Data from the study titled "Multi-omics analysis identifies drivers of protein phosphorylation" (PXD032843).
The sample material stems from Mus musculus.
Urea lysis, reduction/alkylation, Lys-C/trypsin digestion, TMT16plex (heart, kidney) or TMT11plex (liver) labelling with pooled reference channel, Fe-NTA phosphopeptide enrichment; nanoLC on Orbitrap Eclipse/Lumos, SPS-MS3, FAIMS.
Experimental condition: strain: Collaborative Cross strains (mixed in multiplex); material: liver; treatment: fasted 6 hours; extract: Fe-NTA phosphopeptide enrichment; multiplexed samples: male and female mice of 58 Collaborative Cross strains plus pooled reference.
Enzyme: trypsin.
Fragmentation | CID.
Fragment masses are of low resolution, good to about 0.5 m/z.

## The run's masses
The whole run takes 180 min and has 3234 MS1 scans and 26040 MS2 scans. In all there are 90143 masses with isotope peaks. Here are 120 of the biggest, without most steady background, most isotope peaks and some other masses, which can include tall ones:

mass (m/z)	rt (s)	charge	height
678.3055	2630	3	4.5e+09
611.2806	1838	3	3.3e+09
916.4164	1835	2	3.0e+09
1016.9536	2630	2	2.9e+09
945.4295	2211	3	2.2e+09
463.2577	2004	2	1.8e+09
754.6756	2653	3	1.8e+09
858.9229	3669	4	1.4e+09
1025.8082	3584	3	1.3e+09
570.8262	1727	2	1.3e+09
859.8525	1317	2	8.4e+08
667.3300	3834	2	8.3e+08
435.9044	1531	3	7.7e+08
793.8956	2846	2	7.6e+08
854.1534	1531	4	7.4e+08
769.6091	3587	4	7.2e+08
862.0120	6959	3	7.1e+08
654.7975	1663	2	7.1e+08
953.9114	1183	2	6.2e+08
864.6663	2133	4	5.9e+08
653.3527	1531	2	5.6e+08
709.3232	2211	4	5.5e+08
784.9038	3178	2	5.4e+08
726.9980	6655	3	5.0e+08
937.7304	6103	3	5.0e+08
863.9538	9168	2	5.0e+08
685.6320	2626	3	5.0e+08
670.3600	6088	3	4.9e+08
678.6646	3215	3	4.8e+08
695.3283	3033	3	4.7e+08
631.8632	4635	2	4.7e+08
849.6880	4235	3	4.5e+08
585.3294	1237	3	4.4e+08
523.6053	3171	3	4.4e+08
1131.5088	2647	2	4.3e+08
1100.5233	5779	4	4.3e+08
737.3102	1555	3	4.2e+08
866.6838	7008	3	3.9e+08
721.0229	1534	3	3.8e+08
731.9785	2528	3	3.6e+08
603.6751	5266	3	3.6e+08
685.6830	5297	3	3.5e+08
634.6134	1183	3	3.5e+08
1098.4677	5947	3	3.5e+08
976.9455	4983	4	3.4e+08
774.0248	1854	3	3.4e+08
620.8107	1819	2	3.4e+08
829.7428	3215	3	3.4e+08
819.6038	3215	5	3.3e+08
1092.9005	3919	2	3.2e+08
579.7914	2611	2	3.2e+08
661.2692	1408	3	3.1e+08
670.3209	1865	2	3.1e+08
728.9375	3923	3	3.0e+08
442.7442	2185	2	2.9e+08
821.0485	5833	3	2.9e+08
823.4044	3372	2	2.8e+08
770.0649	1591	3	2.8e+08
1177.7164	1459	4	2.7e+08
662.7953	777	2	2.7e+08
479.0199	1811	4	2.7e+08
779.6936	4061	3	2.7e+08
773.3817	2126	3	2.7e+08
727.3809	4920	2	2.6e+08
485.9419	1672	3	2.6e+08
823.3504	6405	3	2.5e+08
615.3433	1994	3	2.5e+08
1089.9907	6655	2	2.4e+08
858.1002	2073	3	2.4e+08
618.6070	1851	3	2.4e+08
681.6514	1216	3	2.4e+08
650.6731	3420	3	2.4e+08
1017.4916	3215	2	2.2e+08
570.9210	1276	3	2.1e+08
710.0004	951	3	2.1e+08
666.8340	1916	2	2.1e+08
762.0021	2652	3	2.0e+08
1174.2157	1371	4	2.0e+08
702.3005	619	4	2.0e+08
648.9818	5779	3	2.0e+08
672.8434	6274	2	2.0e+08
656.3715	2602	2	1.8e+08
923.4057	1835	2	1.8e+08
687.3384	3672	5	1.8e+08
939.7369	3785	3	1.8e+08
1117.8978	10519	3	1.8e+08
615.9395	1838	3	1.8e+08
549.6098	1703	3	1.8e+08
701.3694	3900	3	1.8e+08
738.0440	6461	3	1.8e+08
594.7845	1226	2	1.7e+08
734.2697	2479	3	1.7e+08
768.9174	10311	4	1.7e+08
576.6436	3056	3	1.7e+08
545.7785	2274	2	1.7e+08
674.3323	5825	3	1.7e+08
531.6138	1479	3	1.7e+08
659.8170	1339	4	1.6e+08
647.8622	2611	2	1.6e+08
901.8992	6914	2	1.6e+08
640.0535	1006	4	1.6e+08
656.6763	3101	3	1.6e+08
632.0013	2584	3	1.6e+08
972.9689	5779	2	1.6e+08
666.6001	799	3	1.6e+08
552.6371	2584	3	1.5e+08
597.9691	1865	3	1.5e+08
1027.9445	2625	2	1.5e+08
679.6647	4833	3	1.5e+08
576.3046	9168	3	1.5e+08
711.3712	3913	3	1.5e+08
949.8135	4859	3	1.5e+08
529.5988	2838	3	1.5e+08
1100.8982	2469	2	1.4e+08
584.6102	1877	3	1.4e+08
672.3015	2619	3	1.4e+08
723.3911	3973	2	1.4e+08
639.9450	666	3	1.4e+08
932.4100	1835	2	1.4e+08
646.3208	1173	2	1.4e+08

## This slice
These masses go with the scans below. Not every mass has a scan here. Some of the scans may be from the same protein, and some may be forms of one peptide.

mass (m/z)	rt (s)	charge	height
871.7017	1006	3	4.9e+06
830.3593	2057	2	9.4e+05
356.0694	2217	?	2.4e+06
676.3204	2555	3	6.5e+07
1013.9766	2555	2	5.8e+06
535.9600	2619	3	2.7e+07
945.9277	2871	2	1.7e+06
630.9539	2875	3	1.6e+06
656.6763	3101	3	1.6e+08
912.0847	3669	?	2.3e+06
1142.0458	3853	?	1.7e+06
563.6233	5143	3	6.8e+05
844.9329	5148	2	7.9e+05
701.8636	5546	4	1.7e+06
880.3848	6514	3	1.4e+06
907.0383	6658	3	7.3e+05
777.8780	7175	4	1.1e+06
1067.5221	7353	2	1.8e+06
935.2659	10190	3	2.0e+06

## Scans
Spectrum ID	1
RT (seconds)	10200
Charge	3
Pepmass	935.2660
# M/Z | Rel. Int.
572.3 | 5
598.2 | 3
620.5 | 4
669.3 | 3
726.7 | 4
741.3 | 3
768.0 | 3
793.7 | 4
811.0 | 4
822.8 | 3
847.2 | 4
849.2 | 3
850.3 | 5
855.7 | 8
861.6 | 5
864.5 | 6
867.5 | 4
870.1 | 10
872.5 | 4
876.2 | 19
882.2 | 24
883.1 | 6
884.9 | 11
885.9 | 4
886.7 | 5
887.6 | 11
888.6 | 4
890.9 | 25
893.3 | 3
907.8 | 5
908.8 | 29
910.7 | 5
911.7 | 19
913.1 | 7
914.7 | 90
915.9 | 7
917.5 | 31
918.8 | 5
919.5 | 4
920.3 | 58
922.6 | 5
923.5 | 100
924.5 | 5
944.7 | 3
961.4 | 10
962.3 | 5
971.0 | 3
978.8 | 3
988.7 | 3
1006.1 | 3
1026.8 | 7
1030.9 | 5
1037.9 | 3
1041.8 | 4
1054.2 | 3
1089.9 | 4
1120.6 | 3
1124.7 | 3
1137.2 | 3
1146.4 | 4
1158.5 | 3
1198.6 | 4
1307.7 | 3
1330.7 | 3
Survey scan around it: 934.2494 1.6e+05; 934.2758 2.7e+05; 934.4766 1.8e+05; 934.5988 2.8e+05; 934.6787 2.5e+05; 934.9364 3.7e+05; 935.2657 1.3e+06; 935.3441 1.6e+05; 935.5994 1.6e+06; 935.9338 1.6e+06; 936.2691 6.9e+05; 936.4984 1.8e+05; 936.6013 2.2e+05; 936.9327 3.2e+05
Proposed sequence: no confident match

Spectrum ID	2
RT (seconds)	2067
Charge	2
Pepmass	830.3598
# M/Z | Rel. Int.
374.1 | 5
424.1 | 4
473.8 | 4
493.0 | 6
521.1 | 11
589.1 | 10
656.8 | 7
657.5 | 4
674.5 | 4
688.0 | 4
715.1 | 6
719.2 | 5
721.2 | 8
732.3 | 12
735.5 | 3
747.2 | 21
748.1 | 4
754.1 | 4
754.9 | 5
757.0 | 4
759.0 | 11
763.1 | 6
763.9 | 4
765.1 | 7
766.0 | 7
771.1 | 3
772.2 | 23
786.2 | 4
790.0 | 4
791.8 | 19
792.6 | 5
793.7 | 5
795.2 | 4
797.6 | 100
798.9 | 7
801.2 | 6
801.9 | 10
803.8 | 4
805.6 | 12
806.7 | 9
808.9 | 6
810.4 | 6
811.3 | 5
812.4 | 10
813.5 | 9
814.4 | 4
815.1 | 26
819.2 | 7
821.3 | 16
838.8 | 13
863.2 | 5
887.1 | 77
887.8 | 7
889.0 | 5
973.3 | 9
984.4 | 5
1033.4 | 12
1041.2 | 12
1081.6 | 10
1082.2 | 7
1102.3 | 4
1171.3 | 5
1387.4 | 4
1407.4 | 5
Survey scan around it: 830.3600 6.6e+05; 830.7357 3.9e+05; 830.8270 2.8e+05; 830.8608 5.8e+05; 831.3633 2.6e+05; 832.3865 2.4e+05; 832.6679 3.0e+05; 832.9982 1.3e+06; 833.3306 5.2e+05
Proposed sequence: [TMT6plex]-GSFPEPEES[Phospho]SER
Probability: 0.60
Also possible: [TMT6plex]-GSFPEPEESS[Phospho]ER (prob. 0.40)
The peaks do not settle the modification site.
Annotation (best match): 815.1 -> y7-H3PO4, 747.2 -> b5, 821.3 -> parent-H2O++, 1041.2 -> y9-H3PO4, 521.1 -> b3, 589.1 -> y5-H3PO4, 973.3 -> b7, 1171.3 -> b9-H3PO4, 719.2 -> a5, 1102.3 -> b8, 748.1 -> b5 isotope, 1387.4 -> b11-H3PO4

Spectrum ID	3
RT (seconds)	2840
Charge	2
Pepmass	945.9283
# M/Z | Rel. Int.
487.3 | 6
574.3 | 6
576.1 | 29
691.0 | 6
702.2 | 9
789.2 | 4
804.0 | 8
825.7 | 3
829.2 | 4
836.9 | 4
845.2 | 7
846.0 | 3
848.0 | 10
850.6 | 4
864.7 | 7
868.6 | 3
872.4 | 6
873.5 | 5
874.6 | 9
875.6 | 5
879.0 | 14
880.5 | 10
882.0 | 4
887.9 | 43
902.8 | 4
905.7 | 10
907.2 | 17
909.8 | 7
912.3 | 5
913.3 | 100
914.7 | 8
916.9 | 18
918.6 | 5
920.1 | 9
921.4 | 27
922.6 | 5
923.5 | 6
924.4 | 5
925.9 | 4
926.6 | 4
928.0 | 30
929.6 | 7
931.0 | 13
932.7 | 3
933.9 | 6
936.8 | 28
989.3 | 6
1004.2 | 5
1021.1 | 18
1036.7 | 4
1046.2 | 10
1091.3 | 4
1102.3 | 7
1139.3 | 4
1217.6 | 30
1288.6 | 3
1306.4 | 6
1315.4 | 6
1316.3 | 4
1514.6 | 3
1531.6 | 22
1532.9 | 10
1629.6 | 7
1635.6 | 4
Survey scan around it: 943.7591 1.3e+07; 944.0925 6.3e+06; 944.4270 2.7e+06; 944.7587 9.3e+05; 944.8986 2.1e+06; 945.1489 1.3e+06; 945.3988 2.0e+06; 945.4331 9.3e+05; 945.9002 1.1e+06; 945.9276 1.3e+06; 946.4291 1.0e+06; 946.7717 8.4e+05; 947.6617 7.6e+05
Proposed sequence: [TMT6plex]-SGLSQSMS[Phospho]IDAQDSR
Probability: 0.95
Also possible: none found
Annotation: 1217.6 -> b10-H3PO4, 576.1 -> y5, 936.8 -> parent-H2O++, 1531.6 -> b13-H3PO4, 702.2 -> b5, 1629.6 -> b13, 989.3 -> b8-H3PO4, 574.3 -> b4, 691.0 -> y6, 487.3 -> b3, 1315.4 -> b10, 1306.4 -> y12-H3PO4, 1004.2 -> y9-H3PO4, 1091.3 -> y10-H3PO4, 789.2 -> b6, 1316.3 -> b10 isotope, 1514.6 -> b12, 1288.6 -> b11-H3PO4

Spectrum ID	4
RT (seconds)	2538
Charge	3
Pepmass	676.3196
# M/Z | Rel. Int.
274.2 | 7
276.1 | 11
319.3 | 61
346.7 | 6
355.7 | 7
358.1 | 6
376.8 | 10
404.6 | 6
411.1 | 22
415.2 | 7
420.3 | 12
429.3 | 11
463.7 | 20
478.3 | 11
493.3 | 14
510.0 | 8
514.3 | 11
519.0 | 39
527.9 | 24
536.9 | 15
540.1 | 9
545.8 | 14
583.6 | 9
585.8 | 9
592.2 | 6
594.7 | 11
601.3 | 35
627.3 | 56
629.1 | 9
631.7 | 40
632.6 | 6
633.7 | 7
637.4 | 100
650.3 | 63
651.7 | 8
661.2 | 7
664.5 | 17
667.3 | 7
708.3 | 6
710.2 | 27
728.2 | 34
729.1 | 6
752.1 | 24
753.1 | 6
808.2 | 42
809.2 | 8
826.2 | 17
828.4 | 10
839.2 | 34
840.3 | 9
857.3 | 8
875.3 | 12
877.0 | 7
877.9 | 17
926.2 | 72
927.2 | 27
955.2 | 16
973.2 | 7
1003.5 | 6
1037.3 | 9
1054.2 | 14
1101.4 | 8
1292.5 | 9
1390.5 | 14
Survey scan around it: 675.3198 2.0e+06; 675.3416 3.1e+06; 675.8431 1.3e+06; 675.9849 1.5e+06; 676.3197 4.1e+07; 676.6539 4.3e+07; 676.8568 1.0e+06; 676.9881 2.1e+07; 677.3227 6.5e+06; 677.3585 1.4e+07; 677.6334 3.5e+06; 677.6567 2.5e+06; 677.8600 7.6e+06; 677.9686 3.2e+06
Proposed sequence: [TMT6plex]-QSS[Phospho]LTFQSSDPEHVR
Probability: 0.55
Also possible: [TMT6plex]-QS[Phospho]SLTFQSSDPEHVR (prob. 0.40)
The peaks do not settle the modification site.
Annotation (best match): 637.4 -> y5, 926.2 -> y8, 319.3 -> y5++, 627.3 -> b4-H3PO4, 808.2 -> b5-H2O, 601.3 -> y10++, 839.2 -> y7, 728.2 -> b5-H3PO4, 927.2 -> y8 isotope, 527.9 -> y9++, 752.1 -> y6, 411.1 -> y3, 463.7 -> y8++, 877.9 -> b14-H3PO4++, 826.2 -> b5, 955.2 -> b6-H2O, 545.8 -> b8-H3PO4++, 1390.5 -> b10, 1054.2 -> y9, 420.3 -> y7++, 875.3 -> b6-H3PO4, 594.7 -> b8++, 376.8 -> y6++, 828.4 -> b13-H3PO4++, 585.8 -> b8-H2O++, 1037.3 -> y9-NH3, 840.3 -> y7 isotope, 1292.5 -> b10-H3PO4, 629.1 -> b9-H2O++, 540.1 -> y4, 651.7 -> y11++, 1101.4 -> b7, 973.2 -> b6, 592.2 -> y10-H2O++, 753.1 -> y6 isotope, 708.3 -> y12++, 358.1 -> b1, 729.1 -> b5-H3PO4 isotope

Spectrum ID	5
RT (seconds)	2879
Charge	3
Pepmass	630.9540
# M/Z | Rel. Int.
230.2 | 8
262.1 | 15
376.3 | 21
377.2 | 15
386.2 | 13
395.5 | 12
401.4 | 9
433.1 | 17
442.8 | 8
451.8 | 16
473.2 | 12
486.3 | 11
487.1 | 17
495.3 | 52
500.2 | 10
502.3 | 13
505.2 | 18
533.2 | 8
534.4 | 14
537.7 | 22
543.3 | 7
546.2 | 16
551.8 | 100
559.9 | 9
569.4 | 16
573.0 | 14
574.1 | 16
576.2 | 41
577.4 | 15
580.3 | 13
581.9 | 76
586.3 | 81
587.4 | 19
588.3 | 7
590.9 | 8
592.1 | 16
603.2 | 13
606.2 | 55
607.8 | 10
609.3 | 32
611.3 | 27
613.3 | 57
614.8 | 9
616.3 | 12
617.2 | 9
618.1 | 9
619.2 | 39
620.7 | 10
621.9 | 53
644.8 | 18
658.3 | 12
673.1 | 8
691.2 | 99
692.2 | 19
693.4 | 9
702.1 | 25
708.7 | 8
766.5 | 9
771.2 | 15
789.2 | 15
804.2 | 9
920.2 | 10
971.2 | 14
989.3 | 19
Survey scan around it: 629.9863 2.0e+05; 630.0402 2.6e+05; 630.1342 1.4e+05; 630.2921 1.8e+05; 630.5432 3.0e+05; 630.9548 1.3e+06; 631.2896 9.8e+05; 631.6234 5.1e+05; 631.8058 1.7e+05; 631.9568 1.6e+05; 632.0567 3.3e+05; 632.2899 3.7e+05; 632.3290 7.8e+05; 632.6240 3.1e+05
Same neutral mass as scan 3, at another charge. The peaks in common include that scan's b3, b4, b5, b6, y5 and y6.
Proposed sequence: [TMT6plex]-SGLSQSMS[Phospho]IDAQDSR
Probability: 0.65
Also possible: [TMT6plex]-SGLSQS[Phospho]MSIDAQDSR (prob. 0.35)
The peaks do not settle the modification site.
Annotation (best match): 551.8 -> y9++ or b9-H3PO4++, 691.2 -> y6, 495.3 -> b8-H3PO4++, 576.2 -> y5, 609.3 -> b10-H3PO4++, 702.1 -> b5, 989.3 -> b8-H3PO4, 692.2 -> y6 isotope, 505.2 -> y4, 644.8 -> b11-H3PO4++, 487.1 -> b3, 546.2 -> y10-H3PO4++ or a4, 574.1 -> b4, 451.8 -> b7-H2O++, 789.2 -> b6, 262.1 -> y2, 771.2 -> b6-H2O, 971.2 -> y8, 658.3 -> b10++, 486.3 -> y8++, 920.2 -> b7, 804.2 -> y7, 766.5 -> b13-H3PO4++, 673.1 -> y6-H2O, 708.7 -> b12-H3PO4++

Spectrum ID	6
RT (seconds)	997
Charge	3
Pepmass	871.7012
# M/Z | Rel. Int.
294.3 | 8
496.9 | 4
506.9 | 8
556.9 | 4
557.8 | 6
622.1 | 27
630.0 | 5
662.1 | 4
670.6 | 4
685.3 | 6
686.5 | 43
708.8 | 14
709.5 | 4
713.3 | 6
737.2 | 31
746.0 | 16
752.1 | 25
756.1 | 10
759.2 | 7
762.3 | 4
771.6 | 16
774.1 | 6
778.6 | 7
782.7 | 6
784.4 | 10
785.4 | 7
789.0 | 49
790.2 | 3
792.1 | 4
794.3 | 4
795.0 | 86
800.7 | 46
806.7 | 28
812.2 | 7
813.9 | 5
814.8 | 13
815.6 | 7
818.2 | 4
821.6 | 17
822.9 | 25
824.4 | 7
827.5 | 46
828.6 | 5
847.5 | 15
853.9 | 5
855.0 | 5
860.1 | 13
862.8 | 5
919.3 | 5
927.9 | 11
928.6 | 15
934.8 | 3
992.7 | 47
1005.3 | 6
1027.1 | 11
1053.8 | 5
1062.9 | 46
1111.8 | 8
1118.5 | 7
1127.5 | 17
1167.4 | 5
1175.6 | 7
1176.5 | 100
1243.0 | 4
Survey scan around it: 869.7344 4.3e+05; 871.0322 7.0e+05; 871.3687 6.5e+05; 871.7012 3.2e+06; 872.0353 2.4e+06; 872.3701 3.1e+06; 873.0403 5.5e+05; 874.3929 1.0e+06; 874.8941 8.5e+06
Proposed sequence: [TMT6plex]-K[TMT6plex]PAQETEETS[Phospho]SQES[Phospho]AEED
Probability: 0.55
Also possible: [TMT6plex]-K[TMT6plex]PAQETEETSS[Phospho]QES[Phospho]AEED (prob. 0.20); [TMT6plex]-K[TMT6plex]PAQETEET[Phospho]SSQES[Phospho]AEED (prob. 0.10)
The peaks do not settle the modification site.
Annotation (best match): 992.7 -> b13++, 1062.9 -> b15-H3PO4++, 686.5 -> b8++, 737.2 -> b9++, 622.1 -> b7++, 1127.5 -> b16-H3PO4++, 771.6 -> b10-H3PO4++, 814.8 -> b11-H3PO4++, 1027.1 -> b14-H3PO4++, 927.9 -> b12++, 294.3 -> b1++, 506.9 -> b5++, 759.2 -> y6

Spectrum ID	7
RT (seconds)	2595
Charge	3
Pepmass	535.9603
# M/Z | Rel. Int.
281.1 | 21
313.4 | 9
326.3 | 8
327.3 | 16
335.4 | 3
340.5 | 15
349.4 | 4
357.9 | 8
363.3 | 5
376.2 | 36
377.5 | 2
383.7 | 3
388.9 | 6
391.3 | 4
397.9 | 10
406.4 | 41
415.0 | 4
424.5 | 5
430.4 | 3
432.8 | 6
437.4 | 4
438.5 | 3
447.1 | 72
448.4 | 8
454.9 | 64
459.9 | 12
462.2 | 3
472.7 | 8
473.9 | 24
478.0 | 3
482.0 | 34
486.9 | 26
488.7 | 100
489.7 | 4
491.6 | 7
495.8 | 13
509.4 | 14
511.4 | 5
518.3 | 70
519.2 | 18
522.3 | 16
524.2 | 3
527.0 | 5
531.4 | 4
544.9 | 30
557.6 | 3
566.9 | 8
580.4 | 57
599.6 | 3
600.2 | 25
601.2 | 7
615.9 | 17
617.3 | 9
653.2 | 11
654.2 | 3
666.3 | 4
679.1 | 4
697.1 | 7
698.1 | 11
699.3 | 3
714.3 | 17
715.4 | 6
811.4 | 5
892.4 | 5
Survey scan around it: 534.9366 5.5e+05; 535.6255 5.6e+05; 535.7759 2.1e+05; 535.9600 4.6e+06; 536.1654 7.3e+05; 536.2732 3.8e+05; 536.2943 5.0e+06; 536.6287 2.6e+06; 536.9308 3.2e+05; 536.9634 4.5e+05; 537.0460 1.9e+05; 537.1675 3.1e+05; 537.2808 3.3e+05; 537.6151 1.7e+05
Proposed sequence: [TMT6plex]-AETS[Phospho]PPPVAAK[TMT6plex]
Probability: 0.85
Also possible: [TMT6plex]-AET[Phospho]SPPPVAAK[TMT6plex] (prob. 0.10)
The peaks do not settle the modification site.
Annotation (best match): 447.1 -> y2, 518.3 -> y3, 454.9 -> y7++, 580.4 -> b9++, 406.4 -> y6++, 376.2 -> y1, 544.9 -> b8++, 600.2 -> b4-H3PO4 or y4-NH3, 519.2 -> y3 isotope, 615.9 -> b10++, 714.3 -> y5, 495.8 -> b8-H3PO4++, 653.2 -> y10++, 698.1 -> b4, 617.3 -> y4, 357.9 -> y5++, 715.4 -> y5 isotope, 892.4 -> b6, 811.4 -> y6, 699.3 -> b4 isotope

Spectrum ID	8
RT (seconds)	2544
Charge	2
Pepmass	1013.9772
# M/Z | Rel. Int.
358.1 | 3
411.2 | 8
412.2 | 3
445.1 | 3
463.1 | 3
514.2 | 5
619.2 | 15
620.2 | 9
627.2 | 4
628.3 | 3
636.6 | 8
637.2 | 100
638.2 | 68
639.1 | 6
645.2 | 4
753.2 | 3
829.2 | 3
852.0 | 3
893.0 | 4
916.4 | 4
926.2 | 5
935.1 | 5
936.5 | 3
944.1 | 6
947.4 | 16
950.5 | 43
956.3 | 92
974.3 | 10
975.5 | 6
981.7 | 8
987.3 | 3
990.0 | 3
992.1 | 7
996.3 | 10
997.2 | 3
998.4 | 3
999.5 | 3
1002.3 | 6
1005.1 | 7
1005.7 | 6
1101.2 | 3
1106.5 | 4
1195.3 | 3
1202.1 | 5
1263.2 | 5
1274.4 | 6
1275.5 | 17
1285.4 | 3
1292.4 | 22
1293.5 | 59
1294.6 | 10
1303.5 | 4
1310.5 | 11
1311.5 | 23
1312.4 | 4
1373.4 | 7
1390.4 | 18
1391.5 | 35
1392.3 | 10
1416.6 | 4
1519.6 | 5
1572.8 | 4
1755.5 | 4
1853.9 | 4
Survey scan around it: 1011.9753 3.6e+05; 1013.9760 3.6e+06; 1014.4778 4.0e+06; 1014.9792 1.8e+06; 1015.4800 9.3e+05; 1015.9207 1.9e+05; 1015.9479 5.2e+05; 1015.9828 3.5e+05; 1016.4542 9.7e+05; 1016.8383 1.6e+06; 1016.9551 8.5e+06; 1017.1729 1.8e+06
Proposed sequence: [TMT6plex]-QSSLT[Phospho]FQSSDPEHVR
Probability: 0.70
Also possible: [TMT6plex]-QSS[Phospho]LTFQSSDPEHVR (prob. 0.20)
The peaks do not settle the modification site.
Annotation (best match): 637.2 -> y5, 956.3 -> b6-NH3, 1292.4 -> b10-H3PO4, 1390.4 -> b10, 1275.5 -> b9, 619.2 -> y5-H2O, 411.2 -> y3, 1005.1 -> parent-H2O++, 1373.4 -> b10-NH3, 514.2 -> b3-H2O, 926.2 -> y8, 645.2 -> b4, 627.2 -> b4-H2O, 358.1 -> b1, 445.1 -> b2, 412.2 -> y3 isotope

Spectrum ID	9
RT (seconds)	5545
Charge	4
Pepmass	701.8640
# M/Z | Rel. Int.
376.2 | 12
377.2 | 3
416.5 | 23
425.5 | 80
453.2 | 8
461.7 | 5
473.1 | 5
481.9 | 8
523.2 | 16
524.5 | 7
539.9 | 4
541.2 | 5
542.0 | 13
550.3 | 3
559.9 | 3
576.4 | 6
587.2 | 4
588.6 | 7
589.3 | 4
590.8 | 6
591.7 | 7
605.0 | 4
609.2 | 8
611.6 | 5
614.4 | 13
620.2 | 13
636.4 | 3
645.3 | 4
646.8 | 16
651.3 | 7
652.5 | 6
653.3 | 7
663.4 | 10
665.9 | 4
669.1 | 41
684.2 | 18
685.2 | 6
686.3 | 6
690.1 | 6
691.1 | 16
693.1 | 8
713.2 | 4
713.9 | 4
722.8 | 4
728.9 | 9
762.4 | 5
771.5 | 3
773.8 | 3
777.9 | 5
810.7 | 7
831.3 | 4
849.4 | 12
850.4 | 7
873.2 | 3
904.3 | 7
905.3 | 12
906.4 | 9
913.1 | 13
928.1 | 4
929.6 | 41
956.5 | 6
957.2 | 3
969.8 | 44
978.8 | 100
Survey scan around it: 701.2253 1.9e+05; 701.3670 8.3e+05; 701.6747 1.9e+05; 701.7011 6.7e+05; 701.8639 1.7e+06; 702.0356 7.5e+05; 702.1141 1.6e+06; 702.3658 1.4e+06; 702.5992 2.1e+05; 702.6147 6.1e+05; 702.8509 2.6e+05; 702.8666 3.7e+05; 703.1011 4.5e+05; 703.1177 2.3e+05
Proposed sequence: [TMT6plex]-EASRPPEEPSAPS[Phospho]PTLPTQFK[TMT6plex]
Probability: 0.90
Also possible: none found
Annotation: 978.8 -> b16++, 425.5 -> y5++, 969.8 -> y15++, 929.6 -> b16-H3PO4++, 691.1 -> b11++, 523.2 -> y2, 913.1 -> b15-H2O++, 376.2 -> y1, 905.3 -> y14++, 849.4 -> y5, 481.9 -> y6++, 651.3 -> y3, 773.8 -> b13-H3PO4++, 377.2 -> y1 isotope, 873.2 -> b15-H3PO4++

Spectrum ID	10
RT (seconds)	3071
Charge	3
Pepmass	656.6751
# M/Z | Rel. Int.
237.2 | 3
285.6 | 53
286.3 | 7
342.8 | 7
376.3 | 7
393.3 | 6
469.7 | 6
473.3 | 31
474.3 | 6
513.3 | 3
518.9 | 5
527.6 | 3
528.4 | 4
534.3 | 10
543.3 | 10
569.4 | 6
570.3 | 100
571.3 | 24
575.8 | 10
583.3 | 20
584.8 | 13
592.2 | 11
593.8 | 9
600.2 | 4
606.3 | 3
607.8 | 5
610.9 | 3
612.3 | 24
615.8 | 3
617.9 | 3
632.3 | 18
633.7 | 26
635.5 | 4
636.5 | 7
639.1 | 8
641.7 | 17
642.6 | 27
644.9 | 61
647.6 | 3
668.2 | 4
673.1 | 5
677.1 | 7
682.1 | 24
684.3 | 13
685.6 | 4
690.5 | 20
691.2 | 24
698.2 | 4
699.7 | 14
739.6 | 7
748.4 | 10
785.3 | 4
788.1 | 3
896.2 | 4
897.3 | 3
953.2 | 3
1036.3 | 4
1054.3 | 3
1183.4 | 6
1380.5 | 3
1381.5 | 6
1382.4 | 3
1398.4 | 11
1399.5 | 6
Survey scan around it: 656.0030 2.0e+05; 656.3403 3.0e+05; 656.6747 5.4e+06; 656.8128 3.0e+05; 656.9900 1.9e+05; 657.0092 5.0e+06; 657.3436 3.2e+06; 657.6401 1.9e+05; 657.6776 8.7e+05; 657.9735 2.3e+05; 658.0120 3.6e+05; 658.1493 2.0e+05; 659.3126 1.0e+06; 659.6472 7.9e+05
Proposed sequence: [TMT6plex]-TLSS[Phospho]PTGTETNPPK[TMT6plex]
Probability: 0.55
Also possible: [TMT6plex]-TLS[Phospho]SPTGTETNPPK[TMT6plex] (prob. 0.30); [TMT6plex]-T[Phospho]LSSPTGTETNPPK[TMT6plex] (prob. 0.10)
The peaks do not settle the modification site.
Annotation (best match): 570.3 -> y3, 285.6 -> y3++, 473.3 -> y2, 642.6 -> b10++, 633.7 -> b10-H2O++, 691.2 -> b11-H2O++ or b11-NH3++, 571.3 -> y3 isotope, 583.3 -> b9-H2O++, 699.7 -> b11++ or b12-H3PO4++, 684.3 -> y4, 1398.4 -> b11, 592.2 -> b9++, 543.3 -> b9-H3PO4++, 748.4 -> b12++, 593.8 -> b10-H3PO4++, 376.3 -> y1, 342.8 -> y4++, 1399.5 -> b11 isotope, 474.3 -> y2 isotope, 1183.4 -> b9, 393.3 -> y5++, 518.9 -> b8-H2O++, 698.2 -> b4, 785.3 -> y5, 600.2 -> b4-H3PO4, 1054.3 -> b8, 953.2 -> b7, 237.2 -> y2++, 1380.5 -> b11-H2O, 513.3 -> b3-H2O

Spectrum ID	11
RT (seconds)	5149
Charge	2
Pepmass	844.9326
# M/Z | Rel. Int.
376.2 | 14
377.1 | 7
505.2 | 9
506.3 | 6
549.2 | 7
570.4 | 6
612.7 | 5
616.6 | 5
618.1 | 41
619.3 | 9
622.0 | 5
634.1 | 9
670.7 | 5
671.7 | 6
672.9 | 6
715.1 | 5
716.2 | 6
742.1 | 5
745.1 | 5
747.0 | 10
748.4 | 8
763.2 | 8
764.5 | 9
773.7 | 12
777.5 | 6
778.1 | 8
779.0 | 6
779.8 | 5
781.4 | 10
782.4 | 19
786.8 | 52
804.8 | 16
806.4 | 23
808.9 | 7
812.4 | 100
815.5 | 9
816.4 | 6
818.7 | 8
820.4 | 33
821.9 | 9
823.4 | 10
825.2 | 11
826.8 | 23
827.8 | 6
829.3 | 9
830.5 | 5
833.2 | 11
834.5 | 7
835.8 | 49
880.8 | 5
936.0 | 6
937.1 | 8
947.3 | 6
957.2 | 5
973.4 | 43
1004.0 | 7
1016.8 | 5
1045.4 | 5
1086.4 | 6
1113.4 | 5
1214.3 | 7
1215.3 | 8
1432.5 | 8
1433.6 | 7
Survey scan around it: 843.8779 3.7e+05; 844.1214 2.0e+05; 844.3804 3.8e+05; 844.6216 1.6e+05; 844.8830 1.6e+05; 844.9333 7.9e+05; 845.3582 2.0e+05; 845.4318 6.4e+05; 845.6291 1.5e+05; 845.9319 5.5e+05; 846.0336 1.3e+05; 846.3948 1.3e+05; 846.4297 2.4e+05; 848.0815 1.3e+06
Proposed sequence: [TMT6plex]-FTAS[Phospho]PLEEEK[TMT6plex]
Probability: 0.98
Also possible: none found
Annotation: 835.8 -> parent-H2O++, 973.4 -> y6, 618.1 -> b4-H3PO4, 376.2 -> y1, 505.2 -> y2, 634.1 -> y3, 619.3 -> b4-H3PO4 isotope, 763.2 -> y4, 549.2 -> b3, 1086.4 -> b8-H3PO4, 716.2 -> b4, 1113.4 -> y8-H3PO4

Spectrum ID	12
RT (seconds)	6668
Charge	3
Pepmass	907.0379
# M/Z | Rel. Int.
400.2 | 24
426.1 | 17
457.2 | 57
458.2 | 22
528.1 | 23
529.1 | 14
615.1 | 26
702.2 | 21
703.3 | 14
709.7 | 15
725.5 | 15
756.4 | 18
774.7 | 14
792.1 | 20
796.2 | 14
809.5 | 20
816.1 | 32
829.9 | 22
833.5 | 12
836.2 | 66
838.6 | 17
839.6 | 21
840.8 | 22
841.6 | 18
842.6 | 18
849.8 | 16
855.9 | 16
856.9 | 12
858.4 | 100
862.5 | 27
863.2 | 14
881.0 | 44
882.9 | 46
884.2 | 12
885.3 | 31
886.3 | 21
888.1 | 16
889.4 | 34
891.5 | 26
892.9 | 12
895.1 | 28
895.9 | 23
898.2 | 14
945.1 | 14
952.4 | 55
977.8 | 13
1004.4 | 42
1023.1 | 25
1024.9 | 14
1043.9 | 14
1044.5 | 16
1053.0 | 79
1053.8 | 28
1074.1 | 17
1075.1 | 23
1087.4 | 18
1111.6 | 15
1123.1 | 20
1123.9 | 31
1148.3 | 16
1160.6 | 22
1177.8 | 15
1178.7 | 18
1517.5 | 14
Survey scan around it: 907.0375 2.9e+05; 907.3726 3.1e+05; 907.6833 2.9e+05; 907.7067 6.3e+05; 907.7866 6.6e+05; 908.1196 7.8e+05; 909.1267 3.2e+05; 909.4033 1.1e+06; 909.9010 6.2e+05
Proposed sequence: [TMT6plex]-FS[Phospho]FLAS[Phospho]DTEEEEENSSAGPGAR
Probability: 0.50
Also possible: [TMT6plex]-FSFLAS[Phospho]DT[Phospho]EEEEENSSAGPGAR (prob. 0.25); [TMT6plex]-FS[Phospho]FLASDT[Phospho]EEEEENSSAGPGAR (prob. 0.25)
The peaks do not settle the modification site.
Annotation (best match): 1053.0 -> b15++, 457.2 -> y5, 952.4 -> b13++, 816.1 -> y9, 615.1 -> y7, 400.2 -> y4, 528.1 -> y6, 458.2 -> y5 isotope, 702.2 -> y8, 839.6 -> y16++, 1123.1 -> y21-H3PO4++ or b17-H2O++, 1087.4 -> b16-H2O++, 1074.1 -> y11, 888.1 -> b12++, 1111.6 -> b18-H3PO4++, 1043.9 -> b15-H2O++, 945.1 -> y10

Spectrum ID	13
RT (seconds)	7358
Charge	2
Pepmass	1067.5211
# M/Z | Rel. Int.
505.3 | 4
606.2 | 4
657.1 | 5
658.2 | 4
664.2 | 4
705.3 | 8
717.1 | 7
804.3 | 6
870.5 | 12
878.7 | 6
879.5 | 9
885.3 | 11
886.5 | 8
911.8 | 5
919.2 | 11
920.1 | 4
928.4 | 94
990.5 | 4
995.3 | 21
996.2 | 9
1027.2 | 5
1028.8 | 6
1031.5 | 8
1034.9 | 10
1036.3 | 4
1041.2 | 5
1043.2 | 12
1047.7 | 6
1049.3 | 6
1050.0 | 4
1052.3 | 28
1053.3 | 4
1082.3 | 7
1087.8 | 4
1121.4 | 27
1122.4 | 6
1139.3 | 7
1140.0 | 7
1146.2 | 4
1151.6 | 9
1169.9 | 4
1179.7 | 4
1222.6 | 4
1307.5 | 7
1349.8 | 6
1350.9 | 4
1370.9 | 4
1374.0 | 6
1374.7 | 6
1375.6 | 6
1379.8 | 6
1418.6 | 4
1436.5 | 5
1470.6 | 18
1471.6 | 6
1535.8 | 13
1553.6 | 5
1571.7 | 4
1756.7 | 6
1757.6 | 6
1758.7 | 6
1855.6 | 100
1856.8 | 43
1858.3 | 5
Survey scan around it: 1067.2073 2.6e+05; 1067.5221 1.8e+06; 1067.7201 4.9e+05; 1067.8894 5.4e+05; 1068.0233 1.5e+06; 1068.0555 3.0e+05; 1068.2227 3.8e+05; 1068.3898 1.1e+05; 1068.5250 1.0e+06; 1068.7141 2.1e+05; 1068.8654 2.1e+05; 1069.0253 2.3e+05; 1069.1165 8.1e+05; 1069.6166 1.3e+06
Proposed sequence: [TMT6plex]-TSSIS[Phospho]GPLSPAYTGQVPY
Probability: 0.70
Also possible: [TMT6plex]-TS[Phospho]SISGPLSPAYTGQVPY (prob. 0.10); [TMT6plex]-TSS[Phospho]ISGPLSPAYTGQVPY (prob. 0.10)
The peaks do not settle the modification site.
Annotation (best match): 1855.6 -> b16, 1856.8 -> b16 isotope, 1052.3 -> b8, 1121.4 -> b9-H2O, 995.3 -> y9, 1470.6 -> b12, 996.2 -> y9 isotope, 1082.3 -> y10, 1139.3 -> b9, 1307.5 -> b11, 1122.4 -> b9-H2O isotope, 1756.7 -> b15, 1471.6 -> b12 isotope, 1553.6 -> b13-H2O, 664.2 -> y6, 1571.7 -> b13, 1053.3 -> b8 isotope, 1418.6 -> y14-H3PO4

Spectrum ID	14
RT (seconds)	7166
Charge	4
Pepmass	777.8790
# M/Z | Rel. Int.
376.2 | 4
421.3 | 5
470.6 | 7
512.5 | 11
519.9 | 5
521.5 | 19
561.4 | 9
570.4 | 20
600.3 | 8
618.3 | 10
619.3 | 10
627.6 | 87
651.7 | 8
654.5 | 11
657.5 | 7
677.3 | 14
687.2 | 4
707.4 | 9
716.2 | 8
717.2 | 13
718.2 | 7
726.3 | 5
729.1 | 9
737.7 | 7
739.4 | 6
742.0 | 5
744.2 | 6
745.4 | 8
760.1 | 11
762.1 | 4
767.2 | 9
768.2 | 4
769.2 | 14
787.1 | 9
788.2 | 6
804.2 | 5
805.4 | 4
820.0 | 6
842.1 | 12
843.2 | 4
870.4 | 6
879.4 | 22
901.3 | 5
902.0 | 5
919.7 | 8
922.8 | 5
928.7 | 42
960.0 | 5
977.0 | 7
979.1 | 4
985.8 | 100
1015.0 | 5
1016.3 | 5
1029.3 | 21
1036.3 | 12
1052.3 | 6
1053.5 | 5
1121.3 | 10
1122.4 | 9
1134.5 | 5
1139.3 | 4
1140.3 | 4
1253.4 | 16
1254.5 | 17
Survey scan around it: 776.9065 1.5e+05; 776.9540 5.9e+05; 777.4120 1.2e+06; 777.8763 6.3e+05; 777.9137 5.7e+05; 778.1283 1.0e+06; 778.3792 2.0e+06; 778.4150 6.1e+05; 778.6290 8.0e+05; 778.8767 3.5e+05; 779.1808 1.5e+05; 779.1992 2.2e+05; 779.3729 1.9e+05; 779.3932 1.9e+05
Proposed sequence: [TMT6plex]-TSSIS[Phospho]GPLSPAYTGQVPYNYNQLEGR
Probability: 0.35
Also possible: [TMT6plex]-TSSISGPLS[Phospho]PAYTGQVPYNYNQLEGR (prob. 0.25); [TMT6plex]-TSS[Phospho]ISGPLSPAYTGQVPYNYNQLEGR (prob. 0.15); [TMT6plex]-TS[Phospho]SISGPLSPAYTGQVPYNYNQLEGR (prob. 0.10)
The peaks do not settle the modification site.
Annotation (best match): 985.8 -> y17++, 627.6 -> y10++, 928.7 -> b16++, 879.4 -> y7 or b16-H3PO4++, 1029.3 -> y18++, 1254.5 -> b21++, 1253.4 -> y10, 769.2 -> y13++, 842.1 -> b6, 654.5 -> b11++, 1121.3 -> b9-H2O, 618.3 -> b4, 767.2 -> b5-H2O, 716.2 -> y6, 600.3 -> b4-H2O, 744.2 -> b6-H3PO4, 1052.3 -> b8, 820.0 -> y14++, 901.3 -> y15++, 768.2 -> b5-H2O isotope, 843.2 -> b6 isotope

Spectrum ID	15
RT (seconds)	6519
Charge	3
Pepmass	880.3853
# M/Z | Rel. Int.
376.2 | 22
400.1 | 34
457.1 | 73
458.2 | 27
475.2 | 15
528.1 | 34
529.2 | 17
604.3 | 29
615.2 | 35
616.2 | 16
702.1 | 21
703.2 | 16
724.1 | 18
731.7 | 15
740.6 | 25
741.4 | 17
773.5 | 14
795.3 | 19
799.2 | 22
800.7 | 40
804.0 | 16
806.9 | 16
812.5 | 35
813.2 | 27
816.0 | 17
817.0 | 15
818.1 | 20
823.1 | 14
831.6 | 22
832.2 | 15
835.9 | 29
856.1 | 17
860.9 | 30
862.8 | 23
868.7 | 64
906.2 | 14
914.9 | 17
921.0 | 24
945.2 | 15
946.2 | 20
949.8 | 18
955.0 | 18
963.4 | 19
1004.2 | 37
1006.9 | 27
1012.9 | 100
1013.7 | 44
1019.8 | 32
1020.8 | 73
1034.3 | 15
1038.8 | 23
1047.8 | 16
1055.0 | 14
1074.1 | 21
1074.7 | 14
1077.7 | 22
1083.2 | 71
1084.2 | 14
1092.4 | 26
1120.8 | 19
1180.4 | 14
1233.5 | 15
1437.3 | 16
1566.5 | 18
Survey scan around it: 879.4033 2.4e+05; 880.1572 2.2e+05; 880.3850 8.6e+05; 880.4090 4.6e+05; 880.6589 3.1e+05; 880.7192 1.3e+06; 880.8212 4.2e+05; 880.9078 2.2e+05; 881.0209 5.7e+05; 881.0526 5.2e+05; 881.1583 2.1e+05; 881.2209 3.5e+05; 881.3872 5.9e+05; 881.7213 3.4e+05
Proposed sequence: [TMT6plex]-FSFLAS[Phospho]DTEEEEENSSAGPGAR
Probability: 0.70
Also possible: [TMT6plex]-FSFLASDT[Phospho]EEEEENSSAGPGAR (prob. 0.15); [TMT6plex]-FS[Phospho]FLASDTEEEEENSSAGPGAR (prob. 0.10)
The peaks do not settle the modification site.
Annotation (best match): 1012.9 -> b15++, 457.1 -> y5, 1083.2 -> b17-H2O++ or y21-H3PO4++, 1004.2 -> b15-H2O++, 615.2 -> y7, 528.1 -> y6, 400.1 -> y4, 458.2 -> y5 isotope, 1092.4 -> b17++, 799.2 -> b12-H3PO4++ or y9-NH3, 702.1 -> y8, 1120.8 -> b18++, 795.3 -> b5, 724.1 -> b4, 616.2 -> y7 isotope, 731.7 -> y14++, 945.2 -> y10, 1233.5 -> b21++

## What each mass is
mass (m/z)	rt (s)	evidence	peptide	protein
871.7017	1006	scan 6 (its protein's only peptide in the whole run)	[TMT6plex]-K[TMT6plex]PAQETEETS[Phospho]SQES[Phospho]AEED (site uncertain)	Hmga2 (rests on one peptide)
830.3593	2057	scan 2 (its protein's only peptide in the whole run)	[TMT6plex]-GSFPEPEES[Phospho]SER (site uncertain)	Ltbp4 (rests on one peptide)
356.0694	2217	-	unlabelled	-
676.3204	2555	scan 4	[TMT6plex]-QSS[Phospho]LTFQSSDPEHVR (site uncertain)	Cobll1
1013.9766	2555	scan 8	[TMT6plex]-QSSLT[Phospho]FQSSDPEHVR (site uncertain)	Cobll1
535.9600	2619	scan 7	[TMT6plex]-AETS[Phospho]PPPVAAK[TMT6plex] (site uncertain)	Cobll1
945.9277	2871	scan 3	[TMT6plex]-SGLSQSMS[Phospho]IDAQDSR	Cobll1
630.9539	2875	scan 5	[TMT6plex]-SGLSQSMS[Phospho]IDAQDSR (site uncertain)	Cobll1
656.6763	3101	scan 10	[TMT6plex]-TLSS[Phospho]PTGTETNPPK[TMT6plex] (site uncertain)	Cobll1
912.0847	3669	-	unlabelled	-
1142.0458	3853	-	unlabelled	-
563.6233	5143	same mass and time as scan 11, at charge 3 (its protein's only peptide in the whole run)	[TMT6plex]-FTAS[Phospho]PLEEEK[TMT6plex]	Blvra (rests on one peptide)
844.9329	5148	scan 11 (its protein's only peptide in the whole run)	[TMT6plex]-FTAS[Phospho]PLEEEK[TMT6plex]	Blvra (rests on one peptide)
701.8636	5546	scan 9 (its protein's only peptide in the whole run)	[TMT6plex]-EASRPPEEPSAPS[Phospho]PTLPTQFK[TMT6plex]	Nelfa (rests on one peptide)
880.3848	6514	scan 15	[TMT6plex]-FSFLAS[Phospho]DTEEEEENSSAGPGAR (site uncertain)	Setd1a
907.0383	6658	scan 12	[TMT6plex]-FS[Phospho]FLAS[Phospho]DTEEEEENSSAGPGAR (site uncertain)	Setd1a
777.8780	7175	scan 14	[TMT6plex]-TSSIS[Phospho]GPLSPAYTGQVPYNYNQLEGR (site uncertain)	Sptbn1
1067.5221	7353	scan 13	[TMT6plex]-TSSIS[Phospho]GPLSPAYTGQVPY (site uncertain)	Sptbn1
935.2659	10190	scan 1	unlabelled	-

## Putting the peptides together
- Scans 3, 4, 5, 7, 8 and 10: 4 peptides of Cordon-bleu protein-like 1 (Cobll1, Q3UMF0). These scans cover residues 894-907, 1089-1099, 1213-1227 and 1259-1273 of its 1273 residues.
- Scans 13 and 14: 2 peptides of Isoform 2 of Spectrin beta chain, non-erythrocytic 1 (Sptbn1, Q62261-2). These scans cover residues 6-31 of its 2154 residues.